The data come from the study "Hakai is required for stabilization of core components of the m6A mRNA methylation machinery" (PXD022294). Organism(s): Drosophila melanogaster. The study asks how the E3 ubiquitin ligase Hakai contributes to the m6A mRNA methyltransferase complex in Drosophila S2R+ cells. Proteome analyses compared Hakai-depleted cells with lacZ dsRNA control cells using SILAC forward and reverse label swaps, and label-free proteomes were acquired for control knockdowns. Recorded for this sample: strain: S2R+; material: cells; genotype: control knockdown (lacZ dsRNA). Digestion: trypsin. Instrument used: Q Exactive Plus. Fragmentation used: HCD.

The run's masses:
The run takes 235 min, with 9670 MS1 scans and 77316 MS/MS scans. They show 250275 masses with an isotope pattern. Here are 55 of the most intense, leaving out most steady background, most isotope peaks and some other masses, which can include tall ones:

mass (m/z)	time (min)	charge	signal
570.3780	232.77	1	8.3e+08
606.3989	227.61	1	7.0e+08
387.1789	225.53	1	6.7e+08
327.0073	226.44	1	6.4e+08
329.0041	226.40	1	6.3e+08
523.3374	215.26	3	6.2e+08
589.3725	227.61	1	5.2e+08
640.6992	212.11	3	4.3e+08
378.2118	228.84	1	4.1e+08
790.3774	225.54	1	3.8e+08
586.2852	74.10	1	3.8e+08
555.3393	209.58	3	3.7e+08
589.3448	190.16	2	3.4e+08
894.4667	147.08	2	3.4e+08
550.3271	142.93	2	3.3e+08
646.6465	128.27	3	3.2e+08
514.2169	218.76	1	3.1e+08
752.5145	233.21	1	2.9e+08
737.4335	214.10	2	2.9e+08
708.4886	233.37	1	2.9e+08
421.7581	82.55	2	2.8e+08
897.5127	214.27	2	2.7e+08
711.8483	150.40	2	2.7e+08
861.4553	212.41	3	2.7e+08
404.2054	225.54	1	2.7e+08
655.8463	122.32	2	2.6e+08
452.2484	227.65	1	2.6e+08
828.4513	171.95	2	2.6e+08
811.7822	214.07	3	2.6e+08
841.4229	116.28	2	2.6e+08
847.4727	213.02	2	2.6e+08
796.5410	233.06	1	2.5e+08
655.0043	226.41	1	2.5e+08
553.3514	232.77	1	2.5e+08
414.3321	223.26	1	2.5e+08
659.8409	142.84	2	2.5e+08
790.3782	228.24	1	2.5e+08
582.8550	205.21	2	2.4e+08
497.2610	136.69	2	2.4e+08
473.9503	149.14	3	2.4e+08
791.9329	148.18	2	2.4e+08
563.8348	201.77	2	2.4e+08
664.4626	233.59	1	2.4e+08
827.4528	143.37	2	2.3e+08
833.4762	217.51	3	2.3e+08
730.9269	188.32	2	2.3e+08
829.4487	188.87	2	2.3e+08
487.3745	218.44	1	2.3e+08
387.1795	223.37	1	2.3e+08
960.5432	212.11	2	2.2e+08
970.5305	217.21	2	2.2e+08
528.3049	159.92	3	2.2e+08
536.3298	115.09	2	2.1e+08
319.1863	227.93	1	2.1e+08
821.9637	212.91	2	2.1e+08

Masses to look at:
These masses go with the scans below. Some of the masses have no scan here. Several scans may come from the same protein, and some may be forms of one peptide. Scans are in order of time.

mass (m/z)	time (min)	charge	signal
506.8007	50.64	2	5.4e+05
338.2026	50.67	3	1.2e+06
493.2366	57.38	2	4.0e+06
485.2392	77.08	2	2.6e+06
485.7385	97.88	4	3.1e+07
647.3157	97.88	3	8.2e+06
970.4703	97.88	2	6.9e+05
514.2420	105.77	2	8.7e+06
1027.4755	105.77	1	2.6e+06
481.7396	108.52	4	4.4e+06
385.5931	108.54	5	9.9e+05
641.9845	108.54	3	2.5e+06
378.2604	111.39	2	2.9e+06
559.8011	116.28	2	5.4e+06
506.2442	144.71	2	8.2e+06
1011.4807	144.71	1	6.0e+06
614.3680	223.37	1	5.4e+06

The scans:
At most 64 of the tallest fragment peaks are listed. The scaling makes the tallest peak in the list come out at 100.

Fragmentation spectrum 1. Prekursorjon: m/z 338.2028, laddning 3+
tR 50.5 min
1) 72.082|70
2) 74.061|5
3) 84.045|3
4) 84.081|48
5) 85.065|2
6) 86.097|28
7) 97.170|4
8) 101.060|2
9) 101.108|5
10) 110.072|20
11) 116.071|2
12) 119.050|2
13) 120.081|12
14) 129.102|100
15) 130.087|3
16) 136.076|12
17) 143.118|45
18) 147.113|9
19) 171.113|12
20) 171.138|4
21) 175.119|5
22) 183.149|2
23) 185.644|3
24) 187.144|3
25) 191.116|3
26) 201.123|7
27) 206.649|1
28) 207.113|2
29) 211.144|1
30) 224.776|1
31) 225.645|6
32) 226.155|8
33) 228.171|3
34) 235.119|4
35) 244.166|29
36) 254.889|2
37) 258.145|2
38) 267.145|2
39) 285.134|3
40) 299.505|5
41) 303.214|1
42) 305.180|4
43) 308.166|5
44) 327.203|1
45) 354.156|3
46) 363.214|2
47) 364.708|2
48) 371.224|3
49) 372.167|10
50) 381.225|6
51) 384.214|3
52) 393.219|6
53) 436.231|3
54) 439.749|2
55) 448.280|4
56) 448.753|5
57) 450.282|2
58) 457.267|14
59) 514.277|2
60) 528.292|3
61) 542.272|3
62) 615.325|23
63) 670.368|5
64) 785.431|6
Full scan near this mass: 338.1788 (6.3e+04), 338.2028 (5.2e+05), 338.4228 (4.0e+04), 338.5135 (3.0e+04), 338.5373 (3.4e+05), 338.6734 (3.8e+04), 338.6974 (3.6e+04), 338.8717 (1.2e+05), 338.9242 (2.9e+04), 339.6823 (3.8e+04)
First choice: VKGLSFHPK
Estimated probability: 0.99
Lower-ranked matches: none found
From: Coatomer subunit alpha (alphaCOP, Q9W0B8)
Matched peaks:
imm. V: 72.082
y1^2: 74.061
imm. K-NH3: 84.081
imm. L/I: 86.097
imm. K: 101.108
imm. H: 110.072
imm. F: 120.081
y1-H2O: 129.102
y1-NH3: 130.087
internal-GL-CO: 143.118
y1: 147.113
internal-GL: 171.113
y3^2: 191.116
internal-LS: 201.123
b2-NH3: 211.144
y2-H2O: 226.155
b2: 228.171
internal-HP: 235.119
y2: 244.166
internal-GLS: 258.145
internal-FH: 285.134
y8^3: 305.180
y5^2: 308.166
internal-SFH-H2O: 354.156
y3-H2O: 363.214
y6^2: 364.708
internal-SFH: 372.167
y3: 381.225
y7-H2O^2: 384.214
y7^2: 393.219
y8-NH3^2: 448.753
y8^2: 457.267
y4: 528.292
y5: 615.325
y7: 785.431

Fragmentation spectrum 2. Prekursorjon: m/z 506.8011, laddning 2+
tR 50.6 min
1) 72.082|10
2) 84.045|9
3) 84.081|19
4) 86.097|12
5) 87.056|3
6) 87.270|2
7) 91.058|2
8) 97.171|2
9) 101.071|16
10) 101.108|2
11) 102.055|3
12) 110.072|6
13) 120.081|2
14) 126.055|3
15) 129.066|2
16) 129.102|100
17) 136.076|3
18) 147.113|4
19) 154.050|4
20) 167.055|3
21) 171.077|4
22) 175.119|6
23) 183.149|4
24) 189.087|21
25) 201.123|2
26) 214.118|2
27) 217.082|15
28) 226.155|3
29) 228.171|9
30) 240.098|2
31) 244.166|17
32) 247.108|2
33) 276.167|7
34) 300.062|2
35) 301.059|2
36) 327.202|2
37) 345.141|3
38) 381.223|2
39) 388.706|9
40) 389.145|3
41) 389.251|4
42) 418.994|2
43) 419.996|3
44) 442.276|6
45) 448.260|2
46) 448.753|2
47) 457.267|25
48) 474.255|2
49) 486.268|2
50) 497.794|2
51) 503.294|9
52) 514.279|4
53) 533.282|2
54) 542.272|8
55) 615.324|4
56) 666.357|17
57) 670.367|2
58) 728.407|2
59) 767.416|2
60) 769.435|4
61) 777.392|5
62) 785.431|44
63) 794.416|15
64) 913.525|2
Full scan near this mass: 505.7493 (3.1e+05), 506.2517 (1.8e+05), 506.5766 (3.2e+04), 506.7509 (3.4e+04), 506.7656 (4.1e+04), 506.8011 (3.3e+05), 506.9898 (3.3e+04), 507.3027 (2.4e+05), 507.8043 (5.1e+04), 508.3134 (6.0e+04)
Same neutral mass as scan 1, in a different charge state and at about the same time. Recurring here: that scan's b2, y1, y2, y3, y5, y7 and y8^2.
First choice: VKGLSFHPK
Estimated probability: 0.99
Lower-ranked matches: none found
From: Coatomer subunit alpha (alphaCOP, Q9W0B8)
Matched peaks:
imm. V: 72.082
imm. K-NH3: 84.081
imm. L/I: 86.097
imm. K: 101.108
imm. H: 110.072
imm. F: 120.081
y1-H2O: 129.102
y1: 147.113
y2-H2O: 226.155
b2: 228.171
y2: 244.166
y3: 381.223
y8-H2O^2: 448.260
y8-NH3^2: 448.753
y8^2: 457.267
parent-H2O^2: 497.794
y5: 615.324
y6: 728.407
y7-H2O: 767.416
b7: 769.435
y7: 785.431
y8: 913.525

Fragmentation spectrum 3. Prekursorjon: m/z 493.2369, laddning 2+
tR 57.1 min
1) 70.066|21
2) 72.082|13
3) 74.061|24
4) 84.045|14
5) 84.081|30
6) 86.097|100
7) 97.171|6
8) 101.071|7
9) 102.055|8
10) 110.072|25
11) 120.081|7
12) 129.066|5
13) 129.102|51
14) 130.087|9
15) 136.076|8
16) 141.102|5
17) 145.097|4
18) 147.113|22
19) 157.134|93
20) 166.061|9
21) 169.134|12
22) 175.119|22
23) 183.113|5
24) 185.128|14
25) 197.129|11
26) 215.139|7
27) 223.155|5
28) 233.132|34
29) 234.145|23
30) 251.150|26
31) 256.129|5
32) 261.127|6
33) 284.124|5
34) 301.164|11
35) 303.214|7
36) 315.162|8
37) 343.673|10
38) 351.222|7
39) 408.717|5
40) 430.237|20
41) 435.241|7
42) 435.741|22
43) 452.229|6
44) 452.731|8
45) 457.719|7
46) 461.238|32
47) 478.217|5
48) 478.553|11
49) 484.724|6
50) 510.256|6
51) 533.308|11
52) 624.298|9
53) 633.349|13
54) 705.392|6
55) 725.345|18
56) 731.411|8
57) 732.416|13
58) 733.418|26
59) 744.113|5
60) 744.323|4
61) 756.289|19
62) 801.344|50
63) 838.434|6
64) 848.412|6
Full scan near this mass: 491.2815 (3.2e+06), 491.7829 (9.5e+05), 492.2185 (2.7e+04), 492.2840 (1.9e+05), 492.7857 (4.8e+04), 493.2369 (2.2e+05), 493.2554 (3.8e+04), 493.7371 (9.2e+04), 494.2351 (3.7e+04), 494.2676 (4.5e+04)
First choice: M[Oxidation]LTNFESK
Estimated probability: 0.99
Lower-ranked matches: none found
From: Coatomer subunit alpha (alphaCOP, Q9W0B8)
Matched peaks:
imm. T: 74.061
imm. E-H2O: 84.045
imm. K-NH3: 84.081
imm. L/I: 86.097
imm. E: 102.055
imm. F: 120.081
y1-H2O: 129.102
y1-NH3: 130.087
y1: 147.113
b2-CH4SO: 197.129
a2: 233.132
y2: 234.145
b2: 261.127
parent-CH4SO^2: 461.238
parent-NH3^2: 484.724
y4: 510.256
y5: 624.298
y6: 725.345
y7: 838.434

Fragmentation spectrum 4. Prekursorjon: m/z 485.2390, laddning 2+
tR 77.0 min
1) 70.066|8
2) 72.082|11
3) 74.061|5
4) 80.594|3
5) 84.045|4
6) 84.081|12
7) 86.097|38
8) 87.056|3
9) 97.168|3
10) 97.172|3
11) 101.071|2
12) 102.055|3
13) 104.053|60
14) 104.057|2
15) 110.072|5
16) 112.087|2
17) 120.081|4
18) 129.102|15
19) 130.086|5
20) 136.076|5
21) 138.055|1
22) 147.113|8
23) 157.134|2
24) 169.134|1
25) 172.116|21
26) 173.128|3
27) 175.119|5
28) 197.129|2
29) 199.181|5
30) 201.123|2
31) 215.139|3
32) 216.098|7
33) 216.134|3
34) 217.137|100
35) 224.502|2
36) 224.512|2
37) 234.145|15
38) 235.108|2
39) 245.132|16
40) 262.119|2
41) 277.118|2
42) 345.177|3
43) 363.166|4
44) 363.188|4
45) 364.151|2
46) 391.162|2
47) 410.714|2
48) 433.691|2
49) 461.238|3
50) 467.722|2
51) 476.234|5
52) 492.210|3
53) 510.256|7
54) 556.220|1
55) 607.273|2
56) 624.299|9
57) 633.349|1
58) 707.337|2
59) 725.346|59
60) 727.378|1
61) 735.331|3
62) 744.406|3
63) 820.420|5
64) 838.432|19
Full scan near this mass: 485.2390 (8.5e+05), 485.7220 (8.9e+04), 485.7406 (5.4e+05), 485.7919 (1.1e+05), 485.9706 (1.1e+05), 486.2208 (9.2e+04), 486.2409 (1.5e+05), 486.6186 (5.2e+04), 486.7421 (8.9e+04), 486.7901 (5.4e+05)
Compared with scan 3, this peptide measures about 16.00 Da lighter. Recurring here: that scan's y1, y2, y4, y5, y6 and y7. Moved by the same mass: that scan's b2 to 245.132.
First choice: MLTNFESK
Estimated probability: 0.99
Lower-ranked matches: none found
From: Coatomer subunit alpha (alphaCOP, Q9W0B8)
Matched peaks:
imm. T: 74.061
imm. E-H2O: 84.045
imm. K-NH3: 84.081
imm. L/I: 86.097
imm. N: 87.056
imm. E: 102.055
imm. M: 104.053
imm. F: 120.081
y1-H2O: 129.102
y1-NH3: 130.086
y1: 147.113
internal-LT-H2O: 197.129
internal-LT: 215.139
internal-TN: 216.098
y2-H2O: 216.134
a2: 217.137
y2: 234.145
b2: 245.132
internal-NF: 262.119
internal-FE: 277.118
y3-H2O: 345.177
internal-TNF: 363.166
y3: 363.188
internal-FES: 364.151
internal-NFE: 391.162
y7-H2O^2: 410.714
parent-H2O^2: 476.234
internal-TNFE: 492.210
y4: 510.256
y5-NH3: 607.273
y5: 624.299
y6-H2O: 707.337
y6: 725.346
y7-H2O: 820.420
y7: 838.432

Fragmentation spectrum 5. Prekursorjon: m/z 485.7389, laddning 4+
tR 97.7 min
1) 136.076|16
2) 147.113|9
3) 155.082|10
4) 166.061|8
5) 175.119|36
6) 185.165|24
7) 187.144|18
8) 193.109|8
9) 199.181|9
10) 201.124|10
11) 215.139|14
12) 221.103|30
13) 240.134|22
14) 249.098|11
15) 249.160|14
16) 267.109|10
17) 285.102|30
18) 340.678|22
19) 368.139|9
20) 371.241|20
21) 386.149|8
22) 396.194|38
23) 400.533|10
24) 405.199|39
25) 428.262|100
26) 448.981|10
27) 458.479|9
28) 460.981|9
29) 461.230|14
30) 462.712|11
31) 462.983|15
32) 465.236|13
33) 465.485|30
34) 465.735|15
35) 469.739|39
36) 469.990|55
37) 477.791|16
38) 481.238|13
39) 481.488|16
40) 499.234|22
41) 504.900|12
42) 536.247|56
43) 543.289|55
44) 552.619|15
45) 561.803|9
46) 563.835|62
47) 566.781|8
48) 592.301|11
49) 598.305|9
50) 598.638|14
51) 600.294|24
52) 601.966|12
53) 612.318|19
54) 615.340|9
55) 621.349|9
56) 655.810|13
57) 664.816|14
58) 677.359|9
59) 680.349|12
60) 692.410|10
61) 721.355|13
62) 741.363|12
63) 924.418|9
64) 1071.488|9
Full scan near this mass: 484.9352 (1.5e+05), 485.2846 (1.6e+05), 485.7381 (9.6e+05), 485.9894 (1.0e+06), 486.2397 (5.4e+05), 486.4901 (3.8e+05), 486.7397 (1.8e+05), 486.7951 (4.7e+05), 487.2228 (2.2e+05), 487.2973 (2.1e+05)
First choice: M[Oxidation]HTLLEKFDEHDGPVR
Estimated probability: 0.99
Lower-ranked matches: none found
From: Coatomer subunit alpha (alphaCOP, Q9W0B8)
Matched peaks:
internal-GP: 155.082
y1: 175.119
internal-TL-CO: 187.144
internal-TL: 215.139
b2-CH4SO: 221.103
internal-EH-H2O: 249.098
internal-EH: 267.109
b2: 285.102
y6^2: 340.678
b3-H2O: 368.139
y3: 371.241
b3: 386.149
y7-H2O^2: 396.194
y10^3: 400.533
y7^2: 405.199
y4: 428.262
y15^4: 448.981
y8^2: 462.712
parent-CH4SO^4: 469.739
parent-CH4SO^4 13C: 469.990
y12^3: 481.238
parent-NH3^4: 481.488
b4: 499.234
b12^3: 504.900
y9^2: 536.247
y5: 543.289
y14^3: 552.619
y15^3: 598.305
y15^3 13C: 598.638
y10^2: 600.294
b5: 612.318
y11-H2O^2: 655.810
y11^2: 664.816
b6-CH4SO: 677.359
y6: 680.349
y12^2: 721.355
b6: 741.363
y8: 924.418
y9: 1071.488

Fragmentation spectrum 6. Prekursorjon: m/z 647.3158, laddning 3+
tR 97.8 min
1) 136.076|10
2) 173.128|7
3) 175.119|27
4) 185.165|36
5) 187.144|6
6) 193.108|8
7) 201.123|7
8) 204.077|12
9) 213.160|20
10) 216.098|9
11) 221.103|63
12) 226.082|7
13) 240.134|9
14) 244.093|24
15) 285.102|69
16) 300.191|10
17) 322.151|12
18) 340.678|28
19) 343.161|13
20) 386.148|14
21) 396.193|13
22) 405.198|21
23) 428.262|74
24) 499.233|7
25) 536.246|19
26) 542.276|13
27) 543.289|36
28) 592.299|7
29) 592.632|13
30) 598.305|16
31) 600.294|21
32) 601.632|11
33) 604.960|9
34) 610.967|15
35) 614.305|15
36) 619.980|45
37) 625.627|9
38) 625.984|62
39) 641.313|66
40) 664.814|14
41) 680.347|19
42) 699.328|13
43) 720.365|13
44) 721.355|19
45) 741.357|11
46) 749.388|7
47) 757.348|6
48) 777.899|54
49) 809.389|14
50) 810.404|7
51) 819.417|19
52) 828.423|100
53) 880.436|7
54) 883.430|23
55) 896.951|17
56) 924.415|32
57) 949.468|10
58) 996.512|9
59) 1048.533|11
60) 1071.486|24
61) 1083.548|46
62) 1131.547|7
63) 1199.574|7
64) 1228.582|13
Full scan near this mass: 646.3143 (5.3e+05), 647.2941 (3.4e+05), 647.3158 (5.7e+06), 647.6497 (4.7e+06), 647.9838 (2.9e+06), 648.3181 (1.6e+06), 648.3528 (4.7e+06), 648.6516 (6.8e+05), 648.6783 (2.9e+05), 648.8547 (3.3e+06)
Same neutral mass as scan 5, in a different charge state and at about the same time. Shared peaks include scan 5's y7^2, y8, y9, y9^2, y10^2, y11^2, y12^2 and y15^3.
First choice: M[Oxidation]HTLLEKFDEHDGPVR
Estimated probability: 0.99
Lower-ranked matches: none found
From: Coatomer subunit alpha (alphaCOP, Q9W0B8)
Matched peaks:
y1: 175.119
b2-CH4SO: 221.103
b2: 285.102
b3-CH4SO: 322.151
y6^2: 340.678
b3: 386.148
y7-H2O^2: 396.193
y7^2: 405.198
y4: 428.262
b4: 499.233
y9^2: 536.246
y5: 543.289
y15^3: 598.305
y10^2: 600.294
parent-CH4SO^3: 625.984
parent-H2O^3: 641.313
y11^2: 664.814
y6: 680.347
b11^2: 699.328
y12^2: 721.355
b6: 741.357
y13^2: 777.899
y7: 809.389
y14-H2O^2: 819.417
y14^2: 828.423
y15^2: 896.951
y8: 924.415
y9: 1071.486
b9: 1131.547
y10: 1199.574

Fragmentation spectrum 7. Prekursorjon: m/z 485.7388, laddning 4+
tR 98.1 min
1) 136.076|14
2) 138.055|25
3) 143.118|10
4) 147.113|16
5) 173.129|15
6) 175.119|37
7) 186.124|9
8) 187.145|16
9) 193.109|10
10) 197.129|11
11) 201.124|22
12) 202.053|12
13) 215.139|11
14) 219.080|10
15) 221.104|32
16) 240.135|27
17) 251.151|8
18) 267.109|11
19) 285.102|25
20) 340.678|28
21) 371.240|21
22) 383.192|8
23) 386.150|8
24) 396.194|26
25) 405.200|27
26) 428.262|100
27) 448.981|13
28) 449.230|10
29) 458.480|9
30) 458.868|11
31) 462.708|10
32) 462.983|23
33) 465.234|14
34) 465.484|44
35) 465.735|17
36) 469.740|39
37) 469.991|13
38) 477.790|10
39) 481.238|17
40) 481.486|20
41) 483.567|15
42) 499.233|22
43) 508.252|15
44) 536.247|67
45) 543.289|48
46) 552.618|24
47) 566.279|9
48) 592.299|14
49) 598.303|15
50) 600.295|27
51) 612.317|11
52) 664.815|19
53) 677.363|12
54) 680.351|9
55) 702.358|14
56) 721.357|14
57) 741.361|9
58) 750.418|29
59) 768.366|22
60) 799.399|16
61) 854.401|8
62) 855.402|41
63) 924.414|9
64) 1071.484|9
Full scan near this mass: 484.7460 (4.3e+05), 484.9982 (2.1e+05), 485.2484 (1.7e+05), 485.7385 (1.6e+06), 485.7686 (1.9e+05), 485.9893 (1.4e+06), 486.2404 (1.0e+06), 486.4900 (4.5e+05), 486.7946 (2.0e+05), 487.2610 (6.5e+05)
Same precursor as scan 5 and at about the same time. The peaks in common include that scan's y9^2, y10^2, y11^2, y12^2, y12^3, y14^3, y15^3 and y15^4.
First choice: M[Oxidation]HTLLEKFDEHDGPVR
Estimated probability: 0.99
Lower-ranked matches: none found
From: Coatomer subunit alpha (alphaCOP, Q9W0B8)
Matched peaks:
y1: 175.119
y3^2: 186.124
internal-TL-CO: 187.145
internal-PV: 197.129
internal-TL: 215.139
b2-CH4SO: 221.104
internal-EH: 267.109
b2: 285.102
y6^2: 340.678
y3: 371.240
b3: 386.150
y7-H2O^2: 396.194
y7^2: 405.200
y4: 428.262
y15^4: 448.981
y15^4 13C: 449.230
y8^2: 462.708
parent-CH4SO^4: 469.740
parent-CH4SO^4 13C: 469.991
y12^3: 481.238
parent-NH3^4: 481.486
b4: 499.233
y9^2: 536.247
y5: 543.289
y14^3: 552.618
b9^2: 566.279
y15^3: 598.303
y10^2: 600.295
b5: 612.317
y11^2: 664.815
b6-CH4SO: 677.363
y6: 680.351
y12^2: 721.357
b6: 741.361
y8: 924.414
y9: 1071.484

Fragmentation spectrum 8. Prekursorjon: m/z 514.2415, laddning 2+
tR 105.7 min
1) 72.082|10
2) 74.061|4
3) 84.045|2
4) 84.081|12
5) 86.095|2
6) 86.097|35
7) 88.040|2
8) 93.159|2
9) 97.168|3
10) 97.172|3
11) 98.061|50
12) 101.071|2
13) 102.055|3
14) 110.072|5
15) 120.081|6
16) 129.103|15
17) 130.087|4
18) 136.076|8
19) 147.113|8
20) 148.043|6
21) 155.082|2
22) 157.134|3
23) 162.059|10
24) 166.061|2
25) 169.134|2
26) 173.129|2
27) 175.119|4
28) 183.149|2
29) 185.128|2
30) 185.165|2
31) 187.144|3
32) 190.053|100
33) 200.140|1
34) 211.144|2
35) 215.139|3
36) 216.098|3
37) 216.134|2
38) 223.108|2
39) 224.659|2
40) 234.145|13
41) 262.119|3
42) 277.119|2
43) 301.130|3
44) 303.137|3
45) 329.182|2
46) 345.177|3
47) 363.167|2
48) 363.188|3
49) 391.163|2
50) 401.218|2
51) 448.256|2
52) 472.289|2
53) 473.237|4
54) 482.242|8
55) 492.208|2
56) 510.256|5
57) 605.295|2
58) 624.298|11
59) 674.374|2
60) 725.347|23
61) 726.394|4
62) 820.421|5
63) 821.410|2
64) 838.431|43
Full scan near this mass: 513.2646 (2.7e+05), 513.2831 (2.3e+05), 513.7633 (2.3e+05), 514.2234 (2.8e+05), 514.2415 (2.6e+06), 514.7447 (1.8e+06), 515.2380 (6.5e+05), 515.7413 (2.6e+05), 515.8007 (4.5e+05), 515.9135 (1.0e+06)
Against scan 3, the neutral mass is about 42.01 Da heavier. The peaks in common include that scan's y1, y2, y4, y5, y6 and y7. Shifted by that mass: scan 3's b2 to 303.137.
First choice: [Acetyl]-M[Oxidation]LTNFESK
Estimated probability: 0.99
Lower-ranked matches: none found
From: Coatomer subunit alpha (alphaCOP, Q9W0B8)
Matched peaks:
imm. T: 74.061
imm. E-H2O: 84.045
imm. K-NH3: 84.081
imm. L/I: 86.097
imm. E: 102.055
imm. F: 120.081
y1-H2O: 129.103
y1-NH3: 130.087
y1: 147.113
a1: 162.059
internal-LT-CO: 187.144
b1: 190.053
internal-LT: 215.139
internal-TN: 216.098
y2-H2O: 216.134
y2: 234.145
internal-NF: 262.119
internal-FE: 277.119
b2: 303.137
internal-LTN: 329.182
y3-H2O: 345.177
internal-TNF: 363.167
y3: 363.188
internal-NFE: 391.163
parent-CH4SO^2: 482.242
internal-TNFE: 492.208
y4: 510.256
y5: 624.298
y6: 725.347
y7-H2O: 820.421
y7-NH3: 821.410
y7: 838.431

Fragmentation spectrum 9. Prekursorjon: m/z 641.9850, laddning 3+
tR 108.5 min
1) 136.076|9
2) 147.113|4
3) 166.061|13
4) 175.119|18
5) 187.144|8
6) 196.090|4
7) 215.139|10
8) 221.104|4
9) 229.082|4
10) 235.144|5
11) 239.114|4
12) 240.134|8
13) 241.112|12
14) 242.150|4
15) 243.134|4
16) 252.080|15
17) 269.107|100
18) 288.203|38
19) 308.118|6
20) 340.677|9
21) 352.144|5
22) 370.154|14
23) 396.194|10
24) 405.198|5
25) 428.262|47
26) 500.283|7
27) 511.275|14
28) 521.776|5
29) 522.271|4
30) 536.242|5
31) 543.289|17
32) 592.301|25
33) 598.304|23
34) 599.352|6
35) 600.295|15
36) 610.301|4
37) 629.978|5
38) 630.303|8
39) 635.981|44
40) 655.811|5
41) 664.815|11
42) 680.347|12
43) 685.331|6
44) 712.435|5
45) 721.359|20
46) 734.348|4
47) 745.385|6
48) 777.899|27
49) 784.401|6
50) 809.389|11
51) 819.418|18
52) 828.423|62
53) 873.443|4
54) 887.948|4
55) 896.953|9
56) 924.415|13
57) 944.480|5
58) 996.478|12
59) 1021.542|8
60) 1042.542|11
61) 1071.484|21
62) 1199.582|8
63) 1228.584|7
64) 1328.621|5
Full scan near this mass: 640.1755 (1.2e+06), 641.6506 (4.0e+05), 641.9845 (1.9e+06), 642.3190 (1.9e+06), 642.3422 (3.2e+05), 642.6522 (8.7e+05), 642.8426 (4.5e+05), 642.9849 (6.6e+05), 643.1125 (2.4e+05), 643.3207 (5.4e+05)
Compared with scan 6, this peptide measures about 15.99 Da lighter. The peaks in common include that scan's y10, y10^2, y11^2, y12^2, y13^2, y14^2, y15^2 and y15^3. Moved by the same mass: scan 6's b2 to 269.107, b3 to 370.154.
First choice: MHTLLEKFDEHDGPVR
Estimated probability: 0.99
Lower-ranked matches: none found
From: Coatomer subunit alpha (alphaCOP, Q9W0B8)
Matched peaks:
y1: 175.119
internal-TL-CO: 187.144
internal-TL: 215.139
internal-HT-H2O: 221.104
internal-HT: 239.114
a2: 241.112
internal-LE: 243.134
b2: 269.107
y6^2: 340.677
b3-H2O: 352.144
b3: 370.154
y7-H2O^2: 396.194
y7^2: 405.198
y4: 428.262
y9^2: 536.242
y5: 543.289
y15^3: 598.304
y10^2: 600.295
parent-H2O^3: 635.981
y11-H2O^2: 655.811
y11^2: 664.815
y6: 680.347
y12^2: 721.359
y13^2: 777.899
y7: 809.389
y14-H2O^2: 819.418
y14^2: 828.423
y15-H2O^2: 887.948
y15^2: 896.953
y8: 924.415
y9: 1071.484
y10: 1199.582
y11: 1328.621

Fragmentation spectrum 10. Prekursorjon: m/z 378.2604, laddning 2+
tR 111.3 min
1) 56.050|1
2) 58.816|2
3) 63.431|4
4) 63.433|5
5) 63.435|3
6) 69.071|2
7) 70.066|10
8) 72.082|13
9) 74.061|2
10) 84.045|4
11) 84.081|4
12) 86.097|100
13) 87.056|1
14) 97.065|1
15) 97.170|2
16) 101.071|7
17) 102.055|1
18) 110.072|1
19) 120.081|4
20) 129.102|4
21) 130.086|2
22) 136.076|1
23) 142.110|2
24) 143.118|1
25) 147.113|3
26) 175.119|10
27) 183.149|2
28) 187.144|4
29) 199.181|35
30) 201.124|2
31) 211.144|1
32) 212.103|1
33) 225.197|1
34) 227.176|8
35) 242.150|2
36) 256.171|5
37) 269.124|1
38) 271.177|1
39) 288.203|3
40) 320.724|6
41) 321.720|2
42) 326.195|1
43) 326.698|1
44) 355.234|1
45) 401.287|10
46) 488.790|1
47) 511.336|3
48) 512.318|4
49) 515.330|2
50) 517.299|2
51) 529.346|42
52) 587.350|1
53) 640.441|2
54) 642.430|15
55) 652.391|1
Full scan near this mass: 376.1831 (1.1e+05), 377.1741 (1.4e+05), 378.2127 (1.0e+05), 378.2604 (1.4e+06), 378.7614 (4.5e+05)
First choice: LLAAVLR
Estimated probability: 0.10
Lower-ranked matches: LLAAVIR (0.10)
The I/L forms fit the peaks equally well.
From: Probable cytochrome P450 4ac1 (Cyp4ac1, Q9VMS9) (or a close relative), if the peptide is right
Matched peaks under the best match:
imm. V: 72.082
imm. L/I: 86.097
y1: 175.119
a2: 199.181
b2: 227.176
internal-AAV: 242.150
y2-NH3: 271.177
y2: 288.203
y6^2: 321.720
internal-LAAV: 355.234
y5-NH3: 512.318
y5: 529.346
y6: 642.430

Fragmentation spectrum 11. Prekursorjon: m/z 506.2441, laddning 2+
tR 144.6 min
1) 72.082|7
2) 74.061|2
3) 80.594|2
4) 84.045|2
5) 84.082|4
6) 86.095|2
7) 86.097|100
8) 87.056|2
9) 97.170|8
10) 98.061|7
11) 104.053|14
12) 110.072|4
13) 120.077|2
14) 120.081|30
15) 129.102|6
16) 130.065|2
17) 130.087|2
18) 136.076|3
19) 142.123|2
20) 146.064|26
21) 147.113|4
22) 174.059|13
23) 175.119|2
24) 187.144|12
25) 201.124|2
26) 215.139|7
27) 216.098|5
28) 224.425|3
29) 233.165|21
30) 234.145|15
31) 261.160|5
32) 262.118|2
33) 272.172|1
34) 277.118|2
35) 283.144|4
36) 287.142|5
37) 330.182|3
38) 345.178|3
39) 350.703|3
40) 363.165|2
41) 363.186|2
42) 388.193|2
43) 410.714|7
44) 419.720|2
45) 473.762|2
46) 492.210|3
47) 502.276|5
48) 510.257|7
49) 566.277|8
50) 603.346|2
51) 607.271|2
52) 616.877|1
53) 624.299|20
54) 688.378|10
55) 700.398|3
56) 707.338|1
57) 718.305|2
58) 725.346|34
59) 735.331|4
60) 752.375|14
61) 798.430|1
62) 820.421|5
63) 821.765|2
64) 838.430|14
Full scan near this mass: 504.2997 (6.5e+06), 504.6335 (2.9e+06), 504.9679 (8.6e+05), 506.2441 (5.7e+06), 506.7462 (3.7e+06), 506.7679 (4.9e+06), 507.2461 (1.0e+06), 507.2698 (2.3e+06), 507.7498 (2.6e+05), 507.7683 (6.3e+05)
Against scan 8, the neutral mass is about 15.99 Da lighter. Recurring here: scan 8's y1, y2, y3, y4, y5, y6 and y7. Moved by the same mass: that scan's b1 to 174.059, b2 to 287.142.
First choice: [Acetyl]-MLTNFESK
Estimated probability: 0.99
Lower-ranked matches: none found
From: Coatomer subunit alpha (alphaCOP, Q9W0B8)
Matched peaks:
imm. T: 74.061
imm. E-H2O: 84.045
imm. K-NH3: 84.082
imm. L/I: 86.097
imm. N: 87.056
imm. M: 104.053
imm. F: 120.081
y1-H2O: 129.102
y1-NH3: 130.087
a1: 146.064
y1: 147.113
b1: 174.059
internal-LT-CO: 187.144
internal-LT: 215.139
internal-TN: 216.098
y2: 234.145
internal-NF: 262.118
internal-FE: 277.118
b2: 287.142
y3-H2O: 345.178
internal-TNF: 363.165
y3: 363.186
b3: 388.193
y7-H2O^2: 410.714
y7^2: 419.720
internal-TNFE: 492.210
y4: 510.257
y5-NH3: 607.271
y5: 624.299
y6-H2O: 707.338
y6: 725.346
y7-H2O: 820.421
y7: 838.430

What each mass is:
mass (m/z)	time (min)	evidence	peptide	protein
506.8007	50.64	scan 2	VKGLSFHPK	alphaCOP
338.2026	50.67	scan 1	VKGLSFHPK	alphaCOP
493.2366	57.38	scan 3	M[Oxidation]LTNFESK	alphaCOP
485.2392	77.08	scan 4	MLTNFESK	alphaCOP
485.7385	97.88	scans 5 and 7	M[Oxidation]HTLLEKFDEHDGPVR	alphaCOP
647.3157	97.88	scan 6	M[Oxidation]HTLLEKFDEHDGPVR	alphaCOP
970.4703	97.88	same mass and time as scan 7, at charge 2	M[Oxidation]HTLLEKFDEHDGPVR	alphaCOP
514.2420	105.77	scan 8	[Acetyl]-M[Oxidation]LTNFESK	alphaCOP
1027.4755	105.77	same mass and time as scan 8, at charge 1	[Acetyl]-M[Oxidation]LTNFESK	alphaCOP
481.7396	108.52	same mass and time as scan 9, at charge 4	MHTLLEKFDEHDGPVR	alphaCOP
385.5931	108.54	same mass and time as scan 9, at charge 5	MHTLLEKFDEHDGPVR	alphaCOP
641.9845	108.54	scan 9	MHTLLEKFDEHDGPVR	alphaCOP
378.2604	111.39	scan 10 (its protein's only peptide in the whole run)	LLAAVLR (only a guess)	Cyp4ac1 (or a close relative), if the peptide is right (rests on one peptide)
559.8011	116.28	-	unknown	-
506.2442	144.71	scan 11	[Acetyl]-MLTNFESK	alphaCOP
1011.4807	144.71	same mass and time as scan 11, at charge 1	[Acetyl]-MLTNFESK	alphaCOP
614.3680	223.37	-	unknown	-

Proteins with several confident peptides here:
- Scans 1, 2, 3, 4, 5, 6, 7, 8, 9 and 11: 3 peptides of Coatomer subunit alpha (alphaCOP, Q9W0B8). These scans cover residues 1-8, 12-20 and 40-55 of its 1234 residues.